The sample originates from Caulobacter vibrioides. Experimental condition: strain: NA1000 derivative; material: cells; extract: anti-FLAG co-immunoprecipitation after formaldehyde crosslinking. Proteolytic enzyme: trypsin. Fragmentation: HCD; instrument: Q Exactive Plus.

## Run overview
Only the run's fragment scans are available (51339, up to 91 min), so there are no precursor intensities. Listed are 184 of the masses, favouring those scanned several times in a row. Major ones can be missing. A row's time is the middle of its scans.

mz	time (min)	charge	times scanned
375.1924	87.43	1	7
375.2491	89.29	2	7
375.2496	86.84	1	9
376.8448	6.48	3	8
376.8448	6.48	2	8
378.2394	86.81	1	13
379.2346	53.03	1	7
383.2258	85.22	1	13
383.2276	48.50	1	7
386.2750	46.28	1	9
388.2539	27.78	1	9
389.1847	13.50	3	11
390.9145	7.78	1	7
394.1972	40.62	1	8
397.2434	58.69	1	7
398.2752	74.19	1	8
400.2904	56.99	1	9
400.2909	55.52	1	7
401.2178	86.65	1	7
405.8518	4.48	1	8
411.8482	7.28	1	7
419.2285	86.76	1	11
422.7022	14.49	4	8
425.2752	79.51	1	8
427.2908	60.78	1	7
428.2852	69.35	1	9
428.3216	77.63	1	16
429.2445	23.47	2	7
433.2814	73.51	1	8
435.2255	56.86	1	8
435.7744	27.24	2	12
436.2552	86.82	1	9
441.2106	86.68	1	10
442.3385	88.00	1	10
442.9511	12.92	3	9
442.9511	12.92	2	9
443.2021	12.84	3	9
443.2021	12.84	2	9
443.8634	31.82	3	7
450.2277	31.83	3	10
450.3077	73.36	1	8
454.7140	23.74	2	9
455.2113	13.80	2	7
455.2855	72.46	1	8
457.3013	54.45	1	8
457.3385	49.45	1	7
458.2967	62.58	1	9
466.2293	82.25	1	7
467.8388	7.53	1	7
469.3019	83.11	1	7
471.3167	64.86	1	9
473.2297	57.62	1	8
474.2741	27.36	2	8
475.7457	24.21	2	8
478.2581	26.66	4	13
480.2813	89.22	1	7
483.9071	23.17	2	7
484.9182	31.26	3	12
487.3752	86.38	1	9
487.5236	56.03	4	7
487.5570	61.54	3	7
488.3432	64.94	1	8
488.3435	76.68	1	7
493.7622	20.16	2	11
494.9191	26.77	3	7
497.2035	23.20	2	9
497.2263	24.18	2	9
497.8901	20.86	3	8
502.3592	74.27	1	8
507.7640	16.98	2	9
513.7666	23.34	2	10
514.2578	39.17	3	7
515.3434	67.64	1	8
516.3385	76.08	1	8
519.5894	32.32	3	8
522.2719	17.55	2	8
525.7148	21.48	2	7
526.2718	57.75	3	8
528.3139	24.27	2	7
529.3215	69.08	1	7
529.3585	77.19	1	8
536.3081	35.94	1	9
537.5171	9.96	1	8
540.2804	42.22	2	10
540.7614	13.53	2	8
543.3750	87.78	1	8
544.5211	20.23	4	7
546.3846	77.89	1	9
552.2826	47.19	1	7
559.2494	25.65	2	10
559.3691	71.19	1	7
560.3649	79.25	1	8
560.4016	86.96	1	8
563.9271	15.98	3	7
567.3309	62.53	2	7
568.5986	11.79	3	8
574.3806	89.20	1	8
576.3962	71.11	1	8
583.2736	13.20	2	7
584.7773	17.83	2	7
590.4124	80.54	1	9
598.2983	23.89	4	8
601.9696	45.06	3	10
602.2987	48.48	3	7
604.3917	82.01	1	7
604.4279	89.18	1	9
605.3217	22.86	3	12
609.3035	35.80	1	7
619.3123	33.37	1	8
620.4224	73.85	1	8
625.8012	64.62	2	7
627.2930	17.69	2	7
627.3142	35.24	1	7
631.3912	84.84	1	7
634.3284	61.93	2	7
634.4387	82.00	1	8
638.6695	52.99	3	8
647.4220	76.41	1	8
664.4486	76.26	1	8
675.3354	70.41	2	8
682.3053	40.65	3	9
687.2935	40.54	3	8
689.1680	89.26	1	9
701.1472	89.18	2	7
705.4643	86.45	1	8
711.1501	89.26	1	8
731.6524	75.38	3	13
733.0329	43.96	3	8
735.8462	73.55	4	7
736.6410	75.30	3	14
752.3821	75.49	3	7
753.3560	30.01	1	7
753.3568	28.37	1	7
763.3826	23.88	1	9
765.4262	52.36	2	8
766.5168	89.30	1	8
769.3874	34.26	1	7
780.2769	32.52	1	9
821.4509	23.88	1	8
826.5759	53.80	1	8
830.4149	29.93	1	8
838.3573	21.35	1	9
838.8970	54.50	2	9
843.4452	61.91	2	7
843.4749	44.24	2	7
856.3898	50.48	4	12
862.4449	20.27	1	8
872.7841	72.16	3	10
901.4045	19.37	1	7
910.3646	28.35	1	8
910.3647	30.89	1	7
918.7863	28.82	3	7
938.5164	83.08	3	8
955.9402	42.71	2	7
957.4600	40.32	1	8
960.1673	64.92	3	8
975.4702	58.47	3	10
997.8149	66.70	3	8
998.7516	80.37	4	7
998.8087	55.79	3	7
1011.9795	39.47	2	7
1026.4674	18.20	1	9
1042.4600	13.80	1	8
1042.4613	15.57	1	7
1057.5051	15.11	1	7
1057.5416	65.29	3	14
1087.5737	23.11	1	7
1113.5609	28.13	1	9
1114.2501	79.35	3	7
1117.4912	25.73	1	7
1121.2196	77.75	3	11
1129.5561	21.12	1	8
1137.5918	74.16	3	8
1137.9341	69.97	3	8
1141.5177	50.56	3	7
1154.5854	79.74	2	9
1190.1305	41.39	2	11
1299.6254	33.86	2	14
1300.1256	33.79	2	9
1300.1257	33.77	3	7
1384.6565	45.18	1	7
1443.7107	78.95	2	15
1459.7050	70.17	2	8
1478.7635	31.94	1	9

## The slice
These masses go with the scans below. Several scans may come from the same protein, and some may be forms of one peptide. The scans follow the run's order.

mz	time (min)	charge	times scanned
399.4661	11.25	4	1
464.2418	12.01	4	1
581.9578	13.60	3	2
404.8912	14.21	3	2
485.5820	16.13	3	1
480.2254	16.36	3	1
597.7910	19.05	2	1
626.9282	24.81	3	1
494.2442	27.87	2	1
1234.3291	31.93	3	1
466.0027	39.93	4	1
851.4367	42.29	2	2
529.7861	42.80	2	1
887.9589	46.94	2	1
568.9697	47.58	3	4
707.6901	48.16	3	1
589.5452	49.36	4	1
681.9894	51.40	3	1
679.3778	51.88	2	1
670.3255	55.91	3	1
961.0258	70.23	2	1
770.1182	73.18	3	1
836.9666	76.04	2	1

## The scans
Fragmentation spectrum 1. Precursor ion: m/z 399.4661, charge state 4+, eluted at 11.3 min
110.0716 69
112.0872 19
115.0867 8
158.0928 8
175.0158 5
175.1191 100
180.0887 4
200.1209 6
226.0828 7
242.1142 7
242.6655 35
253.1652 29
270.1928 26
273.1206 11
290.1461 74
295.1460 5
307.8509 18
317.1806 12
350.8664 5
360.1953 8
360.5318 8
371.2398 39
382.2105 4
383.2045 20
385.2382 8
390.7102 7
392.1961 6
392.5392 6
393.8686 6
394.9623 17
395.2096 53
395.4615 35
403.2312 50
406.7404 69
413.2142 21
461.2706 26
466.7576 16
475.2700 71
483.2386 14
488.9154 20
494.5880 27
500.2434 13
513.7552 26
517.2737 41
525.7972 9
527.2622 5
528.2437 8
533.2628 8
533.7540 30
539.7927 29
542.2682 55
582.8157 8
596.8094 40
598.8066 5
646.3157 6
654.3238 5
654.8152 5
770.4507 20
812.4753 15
Matched peaks:
- imm. H, 110.0716
- imm. R-NH3, 112.0872
- y_1-NH3, 158.0928
- y_1, 175.1191
- b_3^2, 200.1209
- b_2-NH3, 253.1652
- b_2, 270.1928
- y_2-NH3, 273.1206
- y_2, 290.1461
- b_8^3, 317.1806
- b_9^3, 360.1953
- b_9^3 M+1, 360.5318
- a_3, 371.2398
- b_3-NH3, 382.2105
- y_6^2, 392.1961
- p-H2O^4, 394.9623
- p-NH3^4, 395.2096
- p-NH3^4 M+1, 395.4615
- y_3, 403.2312
- b_7^2, 406.7404
- b_8-NH3^2, 466.7576
- b_8^2, 475.2700
- y_12^3, 494.5880
- y_4-NH3, 500.2434
- y_8^2, 513.7552
- y_4, 517.2737
- y_9-H2O^2, 533.2628
- y_9-NH3^2, 533.7540
- b_9^2, 539.7927
- y_9^2, 542.2682
- b_10^2, 596.8094
- y_10^2, 598.8066
- y_5, 646.3157
- y_11-H2O^2, 654.3238
- y_11-NH3^2, 654.8152
- b_7, 812.4753
Putative IDs:
* IRELGSRHENLDR - 0.99

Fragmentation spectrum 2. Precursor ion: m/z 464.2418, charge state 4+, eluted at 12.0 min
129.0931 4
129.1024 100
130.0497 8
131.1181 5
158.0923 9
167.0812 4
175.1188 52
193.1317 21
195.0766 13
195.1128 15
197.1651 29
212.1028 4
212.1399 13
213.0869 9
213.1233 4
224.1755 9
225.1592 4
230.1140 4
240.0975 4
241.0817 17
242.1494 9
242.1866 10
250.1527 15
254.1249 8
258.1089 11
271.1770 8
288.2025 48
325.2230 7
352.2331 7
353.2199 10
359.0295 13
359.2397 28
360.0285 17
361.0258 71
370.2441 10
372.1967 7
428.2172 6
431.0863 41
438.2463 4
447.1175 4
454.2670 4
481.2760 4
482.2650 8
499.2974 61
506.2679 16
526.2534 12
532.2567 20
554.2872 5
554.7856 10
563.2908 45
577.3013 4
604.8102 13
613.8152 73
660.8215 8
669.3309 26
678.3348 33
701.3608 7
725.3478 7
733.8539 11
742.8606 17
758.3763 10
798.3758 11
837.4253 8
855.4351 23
Matched peaks:
- y_1-NH3, 158.0923
- y_1, 175.1188
- int GT[Dehydrated]A, 212.1028
- b_2-H2O, 224.1755
- b_2-NH3, 225.1592
- int QE-CO, 230.1140
- int QE-H2O, 240.0975
- int IQ, 242.1494
- b_2, 242.1866
- y_5^2, 250.1527
- int QE, 258.1089
- y_2-NH3, 271.1770
- y_2, 288.2025
- b_3-H2O, 352.2331
- b_3-NH3, 353.2199
- y_3, 359.2397
- b_3, 370.2441
- int TNR, 372.1967
- y_9^2, 428.2172
- b_4-H2O, 481.2760
- b_4-NH3, 482.2650
- y_10^2, 506.2679
- y_11-H2O^2, 554.2872
- y_11-NH3^2, 554.7856
- y_11^2, 563.2908
- b_10^2, 577.3013
- y_12-H2O^2, 604.8102
- y_12^2, 613.8152
- b_12-H2O^2, 669.3309
- b_12^2, 678.3348
- y_7, 701.3608
- y_14-H2O^2, 733.8539
- y_14^2, 742.8606
- y_8, 758.3763
- y_15-NH3^2, 798.3758
- y_9-H2O, 837.4253
- y_9, 855.4351
Putative IDs:
* KIQEETNRPGSDGT[Dehydrated]ALR - 0.85
* something unlisted - 0.15

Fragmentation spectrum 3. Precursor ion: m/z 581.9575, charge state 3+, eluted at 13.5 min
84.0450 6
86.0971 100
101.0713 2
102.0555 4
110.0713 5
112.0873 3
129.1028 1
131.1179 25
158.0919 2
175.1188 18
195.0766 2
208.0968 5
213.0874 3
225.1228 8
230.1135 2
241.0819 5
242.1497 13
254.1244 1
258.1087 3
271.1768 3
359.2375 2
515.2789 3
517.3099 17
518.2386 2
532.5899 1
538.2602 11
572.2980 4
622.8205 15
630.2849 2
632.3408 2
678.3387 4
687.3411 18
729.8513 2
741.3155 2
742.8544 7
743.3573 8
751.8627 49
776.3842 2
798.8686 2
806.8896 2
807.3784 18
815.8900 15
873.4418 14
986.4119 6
Matched peaks:
- imm. E-H2O, 84.0450
- imm. L/I, 86.0971
- imm. Q, 101.0713
- imm. E, 102.0555
- imm. R-NH3, 112.0873
- y_1-NH3, 158.0919
- y_1, 175.1188
- b_2-NH3, 225.1228
- int GTA, 230.1135
- b_2, 242.1497
- int QE, 258.1087
- y_2-NH3, 271.1768
- y_3, 359.2375
- y_10^2, 515.2789
- y_5, 517.3099
- y_11^2, 572.2980
- y_12^2, 622.8205
- y_6, 632.3408
- y_13-H2O^2, 678.3387
- y_13^2, 687.3411
- y_14-H2O^2, 742.8544
- y_14-NH3^2, 743.3573
- y_14^2, 751.8627
- y_8, 776.3842
- y_15-H2O^2, 806.8896
- y_15-NH3^2, 807.3784
- y_15^2, 815.8900
- y_9, 873.4418
Putative IDs:
* IQEETNRPGSDGTALR - 0.99

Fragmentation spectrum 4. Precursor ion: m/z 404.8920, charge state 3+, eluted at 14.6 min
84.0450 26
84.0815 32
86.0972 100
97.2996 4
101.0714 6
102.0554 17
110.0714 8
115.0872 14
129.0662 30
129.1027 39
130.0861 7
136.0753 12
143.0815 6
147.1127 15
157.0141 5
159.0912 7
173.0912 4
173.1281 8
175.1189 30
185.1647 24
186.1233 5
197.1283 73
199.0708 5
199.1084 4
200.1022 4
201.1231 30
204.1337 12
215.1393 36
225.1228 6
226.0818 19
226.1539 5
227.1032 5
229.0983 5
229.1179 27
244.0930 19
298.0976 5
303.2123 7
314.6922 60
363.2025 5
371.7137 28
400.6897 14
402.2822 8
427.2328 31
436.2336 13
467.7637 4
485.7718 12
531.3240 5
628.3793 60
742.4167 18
Matched peaks:
- imm. E-H2O, 84.0450
- imm. K-NH3, 84.0815
- imm. L/I, 86.0972
- a_1, 102.0554
- y_1, 175.1189
- int PE-CO, 199.1084
- int VE-CO, 201.1231
- a_2, 215.1393
- b_2-H2O, 225.1228
- int EN-H2O, 226.0818
- int PE, 227.1032
- int VE, 229.1179
- int EN, 244.0930
- y_2, 303.2123
- y_5^2, 314.6922
- y_6-NH3^2, 363.2025
- y_6^2, 371.7137
- y_3, 402.2822
- y_7-H2O^2, 427.2328
- y_7^2, 436.2336
- y_8^2, 485.7718
- y_4, 531.3240
- y_5, 628.3793
- y_6, 742.4167
Putative IDs:
* EIVENPEVKR - 0.99

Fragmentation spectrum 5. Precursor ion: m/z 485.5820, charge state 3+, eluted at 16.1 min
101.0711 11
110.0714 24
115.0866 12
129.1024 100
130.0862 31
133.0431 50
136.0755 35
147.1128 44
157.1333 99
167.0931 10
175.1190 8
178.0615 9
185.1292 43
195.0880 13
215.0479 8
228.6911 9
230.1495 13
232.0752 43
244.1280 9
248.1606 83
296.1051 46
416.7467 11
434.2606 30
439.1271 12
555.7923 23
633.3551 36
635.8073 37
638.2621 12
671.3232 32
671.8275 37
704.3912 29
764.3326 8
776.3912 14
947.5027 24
Matched peaks:
- imm. Q, 101.0711
- y_1-H2O, 129.1024
- y_1-NH3, 130.0862
- imm. C(cam), 133.0431
- imm. Y, 136.0755
- y_1, 147.1128
- a_2, 157.1333
- b_2, 185.1292
- y_2-H2O, 230.1495
- int AC[Carbamidomethyl], 232.0752
- int DK, 244.1280
- y_2, 248.1606
- y_8^2, 416.7467
- y_4, 434.2606
- int C[Carbamidomethyl]YD, 439.1271
- y_10^2, 555.7923
- y_6, 633.3551
- y_11^2, 635.8073
- y_12^2, 671.3232
- y_12^2 M+1, 671.8275
- y_7, 704.3912
Putative IDs:
* LAC[Carbamidomethyl]YDKAAQSVTK - 0.99

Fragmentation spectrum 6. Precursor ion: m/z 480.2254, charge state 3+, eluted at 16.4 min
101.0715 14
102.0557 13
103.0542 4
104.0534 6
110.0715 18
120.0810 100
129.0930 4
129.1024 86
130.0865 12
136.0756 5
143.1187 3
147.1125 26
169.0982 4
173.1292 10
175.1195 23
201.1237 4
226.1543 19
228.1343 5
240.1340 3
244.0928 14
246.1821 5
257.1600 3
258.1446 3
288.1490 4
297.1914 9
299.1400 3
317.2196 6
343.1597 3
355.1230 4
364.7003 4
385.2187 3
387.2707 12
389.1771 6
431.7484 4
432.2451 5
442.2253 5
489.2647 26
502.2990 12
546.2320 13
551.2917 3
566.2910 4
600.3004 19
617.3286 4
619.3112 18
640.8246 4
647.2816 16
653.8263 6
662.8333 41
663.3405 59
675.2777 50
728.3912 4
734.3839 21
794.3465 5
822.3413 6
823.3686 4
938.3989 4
Matched peaks:
- imm. Q, 101.0715
- imm. E, 102.0557
- imm. M, 104.0534
- imm. F, 120.0810
- y_1-H2O, 129.1024
- y_1-NH3, 130.0865
- y_1, 147.1125
- int GDA, 244.0928
- y_2, 246.1821
- b_2, 288.1490
- y_3, 317.2196
- int GDAV, 343.1597
- y_4, 432.2451
- y_5, 489.2647
- b_4, 546.2320
- y_6-NH3, 600.3004
- y_6, 617.3286
- a_5, 647.2816
- b_5, 675.2777
- a_6, 794.3465
- b_6, 822.3413
Putative IDs:
* MREEEFQGDAVK - 0.99

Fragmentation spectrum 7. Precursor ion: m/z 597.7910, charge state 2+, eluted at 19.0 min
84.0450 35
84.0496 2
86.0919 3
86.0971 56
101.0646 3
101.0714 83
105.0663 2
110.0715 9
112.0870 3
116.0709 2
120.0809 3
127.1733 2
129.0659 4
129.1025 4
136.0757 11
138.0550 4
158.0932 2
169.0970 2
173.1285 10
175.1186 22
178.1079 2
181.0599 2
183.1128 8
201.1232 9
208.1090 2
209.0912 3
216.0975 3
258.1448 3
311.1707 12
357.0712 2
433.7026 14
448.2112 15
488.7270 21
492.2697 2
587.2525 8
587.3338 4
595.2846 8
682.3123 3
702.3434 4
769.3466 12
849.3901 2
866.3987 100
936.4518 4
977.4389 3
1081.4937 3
Matched peaks:
- imm. Q-NH3, 84.0450
- imm. L/I, 86.0971
- imm. Q, 101.0714
- imm. R-NH3, 112.0870
- imm. F, 120.0809
- y_1-NH3, 158.0932
- a_2, 173.1285
- y_1, 175.1186
- b_2-H2O, 183.1128
- b_2, 201.1232
- int SQ, 216.0975
- b_3-H2O, 311.1707
- y_8^2, 433.7026
- y_4, 448.2112
- y_9-H2O^2, 488.7270
- y_5, 595.2846
- y_6, 682.3123
- y_7, 769.3466
- y_8, 866.3987
- y_9-NH3, 977.4389
- y_10, 1081.4937
Putative IDs:
* LSQPSSFGTDR - 0.99

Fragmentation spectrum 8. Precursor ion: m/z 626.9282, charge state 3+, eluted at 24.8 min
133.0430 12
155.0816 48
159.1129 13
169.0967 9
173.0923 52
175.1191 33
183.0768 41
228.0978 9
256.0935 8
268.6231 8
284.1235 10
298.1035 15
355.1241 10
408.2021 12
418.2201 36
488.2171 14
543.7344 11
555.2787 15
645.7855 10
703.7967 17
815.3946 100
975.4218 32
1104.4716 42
Matched peaks:
- imm. C(cam), 133.0430
- a_2, 173.0923
- y_1, 175.1191
- b_2-H2O, 183.0768
- b_3-H2O, 298.1035
- b_4-H2O, 355.1241
- y_6^2, 408.2021
- y_3, 418.2201
- y_7^2, 488.2171
- y_8-H2O^2, 543.7344
- y_4, 555.2787
- y_10^2, 645.7855
- y_6, 815.3946
- y_7, 975.4218
- y_8, 1104.4716
Putative IDs:
* EADGTDSVEC[Carbamidomethyl]PYHGWR - 0.90

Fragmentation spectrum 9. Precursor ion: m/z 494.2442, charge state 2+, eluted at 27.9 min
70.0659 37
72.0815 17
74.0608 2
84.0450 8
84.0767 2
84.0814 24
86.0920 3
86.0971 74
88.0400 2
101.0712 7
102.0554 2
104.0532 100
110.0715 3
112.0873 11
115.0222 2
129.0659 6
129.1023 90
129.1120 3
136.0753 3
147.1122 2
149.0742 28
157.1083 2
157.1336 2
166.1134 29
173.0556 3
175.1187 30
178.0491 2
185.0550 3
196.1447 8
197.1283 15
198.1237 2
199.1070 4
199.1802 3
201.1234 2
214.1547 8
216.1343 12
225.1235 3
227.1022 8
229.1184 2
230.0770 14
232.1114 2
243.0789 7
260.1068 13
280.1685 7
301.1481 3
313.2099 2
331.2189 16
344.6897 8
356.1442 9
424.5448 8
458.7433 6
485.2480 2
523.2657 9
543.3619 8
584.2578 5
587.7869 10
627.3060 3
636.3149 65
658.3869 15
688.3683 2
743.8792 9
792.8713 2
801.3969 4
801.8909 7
Matched peaks: no ion series assigned
Putative IDs: no reliable match

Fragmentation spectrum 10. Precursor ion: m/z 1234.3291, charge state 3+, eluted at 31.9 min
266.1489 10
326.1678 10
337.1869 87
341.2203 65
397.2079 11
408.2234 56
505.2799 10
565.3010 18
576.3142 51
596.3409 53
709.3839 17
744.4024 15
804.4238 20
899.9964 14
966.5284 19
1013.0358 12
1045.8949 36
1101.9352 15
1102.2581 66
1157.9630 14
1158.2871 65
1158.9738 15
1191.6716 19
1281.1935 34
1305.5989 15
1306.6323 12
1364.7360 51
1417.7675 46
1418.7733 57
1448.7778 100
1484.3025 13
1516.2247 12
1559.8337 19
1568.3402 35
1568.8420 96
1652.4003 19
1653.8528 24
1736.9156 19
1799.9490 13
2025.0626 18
Matched peaks: no ion series assigned
Putative IDs: unidentified

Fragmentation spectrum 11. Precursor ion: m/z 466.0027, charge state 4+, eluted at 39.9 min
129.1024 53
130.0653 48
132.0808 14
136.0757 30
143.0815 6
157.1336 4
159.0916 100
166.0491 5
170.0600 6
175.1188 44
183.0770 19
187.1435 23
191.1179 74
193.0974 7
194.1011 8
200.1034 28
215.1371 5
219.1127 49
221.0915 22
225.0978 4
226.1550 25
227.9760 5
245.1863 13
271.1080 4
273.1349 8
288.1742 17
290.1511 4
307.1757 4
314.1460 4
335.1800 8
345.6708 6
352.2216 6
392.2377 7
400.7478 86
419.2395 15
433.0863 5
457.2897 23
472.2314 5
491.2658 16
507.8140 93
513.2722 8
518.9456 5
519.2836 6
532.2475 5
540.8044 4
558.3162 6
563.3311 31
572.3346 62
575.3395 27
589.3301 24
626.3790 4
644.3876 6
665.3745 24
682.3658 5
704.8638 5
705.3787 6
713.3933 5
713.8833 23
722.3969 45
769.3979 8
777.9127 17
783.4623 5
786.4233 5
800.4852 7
Matched peaks:
- int AA, 143.0815
- imm. W, 159.0916
- y_1, 175.1188
- int TL-CO, 187.1435
- a_2, 191.1179
- int AQ, 200.1034
- int TL, 215.1371
- b_2, 219.1127
- int PK, 226.1550
- y_4^2, 288.1742
- b_3, 290.1511
- int AQN, 314.1460
- y_5^2, 352.2216
- y_6-NH3^2, 392.2377
- y_6^2, 400.7478
- y_7^2, 457.2897
- y_8^2, 507.8140
- b_5, 532.2475
- y_4-NH3, 558.3162
- y_9-H2O^2, 563.3311
- y_9^2, 572.3346
- y_4, 575.3395
- int PKPFR, 626.3790
- y_10^2, 665.3745
- y_11-H2O^2, 713.3933
- y_11-NH3^2, 713.8833
- y_11^2, 722.3969
- y_12-NH3^2, 777.9127
- y_6-NH3, 783.4623
- y_12^2, 786.4233
- y_6, 800.4852
Putative IDs:
* FAAQNWETLPKPFRR - 0.99

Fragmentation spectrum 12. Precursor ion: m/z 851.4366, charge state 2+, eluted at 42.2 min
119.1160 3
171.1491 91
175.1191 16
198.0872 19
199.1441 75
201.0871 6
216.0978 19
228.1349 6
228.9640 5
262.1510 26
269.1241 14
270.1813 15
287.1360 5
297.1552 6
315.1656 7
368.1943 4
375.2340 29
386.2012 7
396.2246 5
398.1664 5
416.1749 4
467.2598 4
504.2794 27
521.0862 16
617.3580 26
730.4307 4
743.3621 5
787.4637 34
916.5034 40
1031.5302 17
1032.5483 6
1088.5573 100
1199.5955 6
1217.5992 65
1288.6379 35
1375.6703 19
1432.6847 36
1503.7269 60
Matched peaks:
- a_2, 171.1491
- y_1, 175.1191
- int AGS-H2O, 198.0872
- b_2, 199.1441
- int AE, 201.0871
- int AGS, 216.0978
- int VAG, 228.1349
- y_2, 262.1510
- b_3, 270.1813
- int AGSA, 287.1360
- int VAGS, 315.1656
- y_3, 375.2340
- b_5-H2O, 396.2246
- b_6-H2O, 467.2598
- y_4, 504.2794
- y_5, 617.3580
- y_15-H2O^2, 743.3621
- y_7, 787.4637
- y_8, 916.5034
- y_9, 1031.5302
- y_10, 1088.5573
- y_11-H2O, 1199.5955
- y_11, 1217.5992
- y_12, 1288.6379
- y_13, 1375.6703
- y_14, 1432.6847
- y_15, 1503.7269
Putative IDs:
* VVAGSAEGDEGLLELSR - 0.99

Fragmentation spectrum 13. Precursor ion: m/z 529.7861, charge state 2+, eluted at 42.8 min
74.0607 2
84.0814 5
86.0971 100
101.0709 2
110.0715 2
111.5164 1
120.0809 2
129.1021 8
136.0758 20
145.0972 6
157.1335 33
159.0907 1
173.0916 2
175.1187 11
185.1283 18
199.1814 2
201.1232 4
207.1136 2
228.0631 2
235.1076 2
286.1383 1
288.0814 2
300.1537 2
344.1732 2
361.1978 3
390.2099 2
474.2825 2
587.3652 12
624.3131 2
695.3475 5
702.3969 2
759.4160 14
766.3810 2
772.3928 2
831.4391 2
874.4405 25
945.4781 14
Matched peaks:
- imm. L/I, 86.0971
- a_2, 157.1335
- imm. W, 159.0907
- y_1, 175.1187
- b_2, 185.1283
- int GDL, 286.1383
- int DGD, 288.0814
- b_3, 300.1537
- y_2-NH3, 344.1732
- y_2, 361.1978
- y_3, 474.2825
- y_4, 587.3652
- y_5, 702.3969
- y_6, 759.4160
- y_7, 874.4405
- y_8, 945.4781
Putative IDs:
* LADGDLIWR - 0.99

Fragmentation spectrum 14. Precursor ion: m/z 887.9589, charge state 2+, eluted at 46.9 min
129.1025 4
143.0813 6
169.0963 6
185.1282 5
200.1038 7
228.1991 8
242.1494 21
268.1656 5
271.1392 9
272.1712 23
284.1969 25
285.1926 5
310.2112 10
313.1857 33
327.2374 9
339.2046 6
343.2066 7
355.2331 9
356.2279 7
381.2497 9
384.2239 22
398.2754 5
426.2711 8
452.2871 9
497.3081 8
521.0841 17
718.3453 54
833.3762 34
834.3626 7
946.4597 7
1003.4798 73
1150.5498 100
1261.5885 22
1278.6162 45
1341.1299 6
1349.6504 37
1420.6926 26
Matched peaks:
- int AA, 143.0813
- int AP, 169.0963
- int LA, 185.1282
- int AQ, 200.1038
- int GLA, 242.1494
- int AAQ, 271.1392
- y_2, 272.1712
- b_3, 284.1969
- int GLAA, 313.1857
- a_4, 327.2374
- y_3, 343.2066
- b_4, 355.2331
- a_5, 398.2754
- b_5, 426.2711
- b_6, 497.3081
- y_8, 718.3453
- y_9, 833.3762
- y_10, 946.4597
- y_11, 1003.4798
- y_12, 1150.5498
- y_13-NH3, 1261.5885
- y_13, 1278.6162
- y_14, 1349.6504
- y_15, 1420.6926
Putative IDs:
* LGLAAAQFGLDGGSSSAPR - 0.99

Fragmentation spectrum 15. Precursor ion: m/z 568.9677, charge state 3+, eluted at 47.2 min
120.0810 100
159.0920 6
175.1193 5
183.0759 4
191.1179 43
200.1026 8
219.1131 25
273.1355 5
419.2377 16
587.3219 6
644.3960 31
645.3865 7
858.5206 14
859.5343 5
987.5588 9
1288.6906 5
Relative to scan 11, the neutral mass is about 156.10 Da lighter. Shared peaks include scan 11's b_2 and y_1. Moved by the same mass, divided by the ion's charge: that scan's y_4 to 419.2377 (y_3 here), y_6 to 644.3960 (y_5 here), y_10^2 to 587.3219 (y_9^2 here).
Matched peaks:
- imm. F, 120.0810
- imm. W, 159.0920
- y_1, 175.1193
- a_2, 191.1179
- int AQ, 200.1026
- b_2, 219.1131
- y_3, 419.2377
- y_9^2, 587.3219
- y_5, 644.3960
- y_7, 858.5206
- y_8, 987.5588
Putative IDs:
* FAAQNWETLPKPFR - 0.99

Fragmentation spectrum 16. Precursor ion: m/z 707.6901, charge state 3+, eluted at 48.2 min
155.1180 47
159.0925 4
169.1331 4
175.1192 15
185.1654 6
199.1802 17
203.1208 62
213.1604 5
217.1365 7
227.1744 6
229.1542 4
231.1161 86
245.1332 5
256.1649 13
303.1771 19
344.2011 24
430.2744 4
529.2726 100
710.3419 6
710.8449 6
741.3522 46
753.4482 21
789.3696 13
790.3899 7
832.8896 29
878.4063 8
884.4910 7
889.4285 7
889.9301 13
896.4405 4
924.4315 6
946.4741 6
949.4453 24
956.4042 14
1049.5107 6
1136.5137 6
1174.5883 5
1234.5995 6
Matched peaks:
- imm. W, 159.0925
- y_1, 175.1192
- int LL-CO, 199.1802
- a_2, 203.1208
- int ML-CO, 217.1365
- int LL, 227.1744
- b_2, 231.1161
- int ML, 245.1332
- y_2, 303.1771
- b_3, 344.2011
- y_4, 529.2726
- y_12^2, 710.3419
- y_12^2 M+1, 710.8449
- y_6, 741.3522
- y_14^2, 789.3696
- y_15^2, 832.8896
- y_7, 878.4063
- y_16^2, 889.4285
- y_16^2 M+1, 889.9301
- y_8, 949.4453
- y_10, 1234.5995
Putative IDs:
* VMLLSSAGQWVAHPDPEQR - 0.99

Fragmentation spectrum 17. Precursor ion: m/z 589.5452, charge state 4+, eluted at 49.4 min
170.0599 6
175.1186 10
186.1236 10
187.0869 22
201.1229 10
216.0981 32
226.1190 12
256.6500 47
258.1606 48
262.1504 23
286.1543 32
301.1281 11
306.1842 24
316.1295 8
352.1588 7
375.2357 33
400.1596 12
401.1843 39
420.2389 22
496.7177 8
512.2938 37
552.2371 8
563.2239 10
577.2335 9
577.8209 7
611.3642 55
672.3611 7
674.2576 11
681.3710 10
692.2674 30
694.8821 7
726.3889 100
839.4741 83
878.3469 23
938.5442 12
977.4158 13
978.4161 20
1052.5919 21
Matched peaks:
- y_1, 175.1186
- int IS, 201.1229
- int TN, 216.0981
- int PQ, 226.1190
- y_4^2, 256.6500
- a_2, 258.1606
- y_2, 262.1504
- b_2, 286.1543
- int YH, 301.1281
- y_5^2, 306.1842
- int WE, 316.1295
- int DVH, 352.1588
- y_3, 375.2357
- int HFD, 400.1596
- y_7^2, 420.2389
- y_4, 512.2938
- int YHFD, 563.2239
- y_5, 611.3642
- y_12-NH3^2, 681.3710
- y_6, 726.3889
- y_7, 839.4741
- y_8, 938.5442
- b_7, 977.4158
- y_9, 1052.5919
Putative IDs:
* VWEYHFDPQTNVIDVHISR - 0.99

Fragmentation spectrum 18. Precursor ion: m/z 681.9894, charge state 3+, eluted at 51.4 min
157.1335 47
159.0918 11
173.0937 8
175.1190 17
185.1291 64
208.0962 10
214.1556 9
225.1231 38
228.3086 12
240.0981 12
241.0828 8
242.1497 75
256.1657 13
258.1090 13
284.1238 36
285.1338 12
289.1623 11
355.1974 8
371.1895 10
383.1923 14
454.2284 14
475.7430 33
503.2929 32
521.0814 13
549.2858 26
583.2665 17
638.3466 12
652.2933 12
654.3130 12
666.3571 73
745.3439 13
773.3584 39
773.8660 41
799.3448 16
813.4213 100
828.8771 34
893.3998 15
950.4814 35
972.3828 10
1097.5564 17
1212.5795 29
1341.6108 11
Matched peaks:
- y_1, 175.1190
- a_2, 214.1556
- b_2-NH3, 225.1231
- int QE-H2O, 240.0981
- b_2, 242.1497
- int QE, 258.1090
- int FH, 285.1338
- y_2, 289.1623
- b_3, 371.1895
- y_7^2, 475.7430
- y_4, 503.2929
- y_8^2, 549.2858
- y_5, 666.3571
- y_12^2, 773.3584
- y_12^2 M+1, 773.8660
- y_6, 813.4213
- y_13-NH3^2, 828.8771
- y_14-NH3^2, 893.3998
- y_7, 950.4814
- y_8, 1097.5564
- y_9, 1212.5795
- y_10, 1341.6108
Putative IDs:
* LQEQGFEDFHFYTLNR - 0.99

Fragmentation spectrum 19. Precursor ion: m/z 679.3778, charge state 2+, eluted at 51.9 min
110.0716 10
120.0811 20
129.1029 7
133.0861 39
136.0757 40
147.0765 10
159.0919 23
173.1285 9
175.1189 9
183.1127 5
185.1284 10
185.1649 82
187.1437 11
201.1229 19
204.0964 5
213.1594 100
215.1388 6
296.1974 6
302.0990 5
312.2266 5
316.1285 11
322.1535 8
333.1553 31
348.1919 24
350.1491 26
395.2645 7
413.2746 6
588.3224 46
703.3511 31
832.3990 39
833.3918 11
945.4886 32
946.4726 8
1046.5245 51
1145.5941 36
Matched peaks:
- imm. W, 159.0919
- int VT-CO, 173.1285
- y_1, 175.1189
- int VT-H2O, 183.1127
- a_2, 185.1649
- int TL-CO, 187.1437
- int VT, 201.1229
- b_2, 213.1594
- int TL, 215.1388
- int EDG, 302.0990
- b_3, 312.2266
- b_4-H2O, 395.2645
- b_4, 413.2746
- y_5, 588.3224
- y_6, 703.3511
- y_7, 832.3990
- y_9, 1046.5245
- y_10, 1145.5941
Putative IDs:
* LVVTLEDGAVWR - 0.99

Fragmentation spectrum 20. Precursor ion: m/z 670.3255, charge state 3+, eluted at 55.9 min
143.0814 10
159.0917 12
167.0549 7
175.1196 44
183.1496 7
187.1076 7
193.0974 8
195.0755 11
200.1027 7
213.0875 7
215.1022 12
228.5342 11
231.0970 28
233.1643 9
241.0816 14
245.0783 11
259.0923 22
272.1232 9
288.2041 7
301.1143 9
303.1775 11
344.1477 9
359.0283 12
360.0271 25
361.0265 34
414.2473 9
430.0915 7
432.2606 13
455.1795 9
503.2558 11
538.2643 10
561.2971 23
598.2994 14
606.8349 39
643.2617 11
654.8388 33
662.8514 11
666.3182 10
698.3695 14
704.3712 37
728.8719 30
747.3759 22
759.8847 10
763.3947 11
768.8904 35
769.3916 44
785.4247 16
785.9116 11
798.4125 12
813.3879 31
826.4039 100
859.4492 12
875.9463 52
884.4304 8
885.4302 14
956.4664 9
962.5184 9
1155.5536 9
Matched peaks:
- imm. W, 159.0917
- y_1, 175.1196
- int VD-CO, 187.1076
- int VD, 215.1022
- a_2, 231.0970
- b_2-H2O, 241.0816
- int DE, 245.0783
- b_2, 259.0923
- int EVD, 344.1477
- y_4-H2O, 414.2473
- y_4, 432.2606
- b_4-H2O, 455.1795
- y_5, 561.2971
- y_9^2, 598.2994
- y_10^2, 654.8388
- y_11^2, 704.3712
- y_6, 747.3759
- y_12-H2O^2, 759.8847
- y_12^2, 768.8904
- y_12^2 M+1, 769.3916
- y_13^2, 826.4039
- y_14^2, 875.9463
Putative IDs:
* EEVDEVIREYWETGVR - 0.99

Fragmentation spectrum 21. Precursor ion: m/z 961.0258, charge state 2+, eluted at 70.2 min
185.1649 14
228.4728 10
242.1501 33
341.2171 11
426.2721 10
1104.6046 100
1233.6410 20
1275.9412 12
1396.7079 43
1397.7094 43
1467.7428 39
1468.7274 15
Matched peaks:
- a_2, 185.1649
- int LAG, 242.1501
- b_4, 341.2171
- y_10, 1104.6046
- y_11, 1233.6410
- y_12, 1396.7079
- y_12 M+1, 1397.7094
- y_13, 1467.7428
Putative IDs:
* VLAGLAYEPDLFLVSSAR - 0.90

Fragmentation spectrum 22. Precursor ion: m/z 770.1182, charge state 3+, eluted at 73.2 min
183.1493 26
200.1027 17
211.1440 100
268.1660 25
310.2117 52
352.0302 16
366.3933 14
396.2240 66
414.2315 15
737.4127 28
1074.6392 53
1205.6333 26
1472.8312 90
Matched peaks:
- int IP-CO, 183.1493
- b_3, 200.1027
- int IP, 211.1440
- int PGI, 268.1660
- int PIV, 310.2117
- b_5-H2O, 396.2240
- b_5, 414.2315
- y_10, 1074.6392
- y_14, 1472.8312
Putative IDs:
* AAGITIPIVPGIMPVTNFAGLKK - 0.60
* something unlisted - 0.40

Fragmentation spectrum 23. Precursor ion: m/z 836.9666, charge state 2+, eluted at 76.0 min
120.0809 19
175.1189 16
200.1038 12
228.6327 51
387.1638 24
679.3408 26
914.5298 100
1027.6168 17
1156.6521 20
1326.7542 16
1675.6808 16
Matched peaks:
- imm. F, 120.0809
- y_1, 175.1189
- b_2, 200.1038
- b_4-NH3, 387.1638
- y_8, 914.5298
- y_9, 1027.6168
- y_10, 1156.6521
- y_12, 1326.7542
Putative IDs:
* QAFGLELPTLSILDR - 0.90

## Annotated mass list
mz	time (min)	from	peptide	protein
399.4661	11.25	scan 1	IRELGSRHENLDR	DUF465 domain-containing protein (A0A0H3CD62)
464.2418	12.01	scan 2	KIQEETNRPGSDGT[Dehydrated]ALR	DUF465 domain-containing protein (A0A0H3CD62)
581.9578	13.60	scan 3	IQEETNRPGSDGTALR	DUF465 domain-containing protein (A0A0H3CD62)
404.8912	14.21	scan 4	EIVENPEVKR	Lipopolysaccharide export system ATP-binding protein LptB (A0A0H3CCX7)
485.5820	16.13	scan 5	LAC[Carbamidomethyl]YDKAAQSVTK	Uncharacterized protein (A0A0H3CDE9)
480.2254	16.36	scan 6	MREEEFQGDAVK	Methyl-accepting chemotaxis protein (A0A0H3CBW6)
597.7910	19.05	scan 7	LSQPSSFGTDR	Uncharacterized protein (A0A0H3C6I3)
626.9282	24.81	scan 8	EADGTDSVEC[Carbamidomethyl]PYHGWR	Ring hydroxylating diooxygenase (A0A0H3C7S2)
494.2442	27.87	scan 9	unlabelled	-
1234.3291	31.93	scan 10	unlabelled	-
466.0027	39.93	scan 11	FAAQNWETLPKPFRR	hisS
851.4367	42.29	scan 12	VVAGSAEGDEGLLELSR	hisS
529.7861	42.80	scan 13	LADGDLIWR	Methyl-accepting chemotaxis protein (A0A0H3CBW6)
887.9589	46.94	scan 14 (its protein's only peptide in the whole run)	LGLAAAQFGLDGGSSSAPR	kidO (rests on one peptide)
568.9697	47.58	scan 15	FAAQNWETLPKPFR	hisS
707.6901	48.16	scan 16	VMLLSSAGQWVAHPDPEQR	Methyl-accepting chemotaxis protein (A0A0H3CBW6)
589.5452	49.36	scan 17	VWEYHFDPQTNVIDVHISR	Two-component response regulator (A0A0H3CD88)
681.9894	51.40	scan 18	LQEQGFEDFHFYTLNR	Methylenetetrahydrofolate reductase (A0A0H3C9A8)
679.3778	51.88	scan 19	LVVTLEDGAVWR	Uncharacterized protein (A0A0H3CDE9)
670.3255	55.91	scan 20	EEVDEVIREYWETGVR	Methylenetetrahydrofolate reductase (A0A0H3C9A8)
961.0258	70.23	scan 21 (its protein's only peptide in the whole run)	VLAGLAYEPDLFLVSSAR	sixA (rests on one peptide)
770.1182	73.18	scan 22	AAGITIPIVPGIMPVTNFAGLKK (uncertain)	Methylenetetrahydrofolate reductase (A0A0H3C9A8), if the peptide is right
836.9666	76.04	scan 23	QAFGLELPTLSILDR	Uncharacterized protein (A0A0H3CDE9)

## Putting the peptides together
- Scans 1, 2 and 3: 3 peptides of DUF465 domain-containing protein (CCNA_03400, A0A0H3CD62). These scans cover residues 7-36 of its 57 residues.
- Scans 5, 19 and 23: 3 peptides of Uncharacterized protein (CCNA_02913, A0A0H3CDE9). These scans cover residues 54-66, 87-101 and 126-137 of its 185 residues.
- Scans 6, 13 and 16: 3 peptides of Methyl-accepting chemotaxis protein (CCNA_02364, A0A0H3CBW6). These scans cover residues 232-250 and 440-460 of its 781 residues.
- Scans 11, 12 and 15: 3 peptides of Histidine--tRNA ligase (hisS, Q9A2P3). These scans cover residues 101-115 and 266-282 of its 495 residues.
- Scans 18 and 20: 2 peptides of Methylenetetrahydrofolate reductase (CCNA_02224, A0A0H3C9A8). These scans cover residues 97-112 and 274-289 of its 314 residues. Scan 22 may belong here too.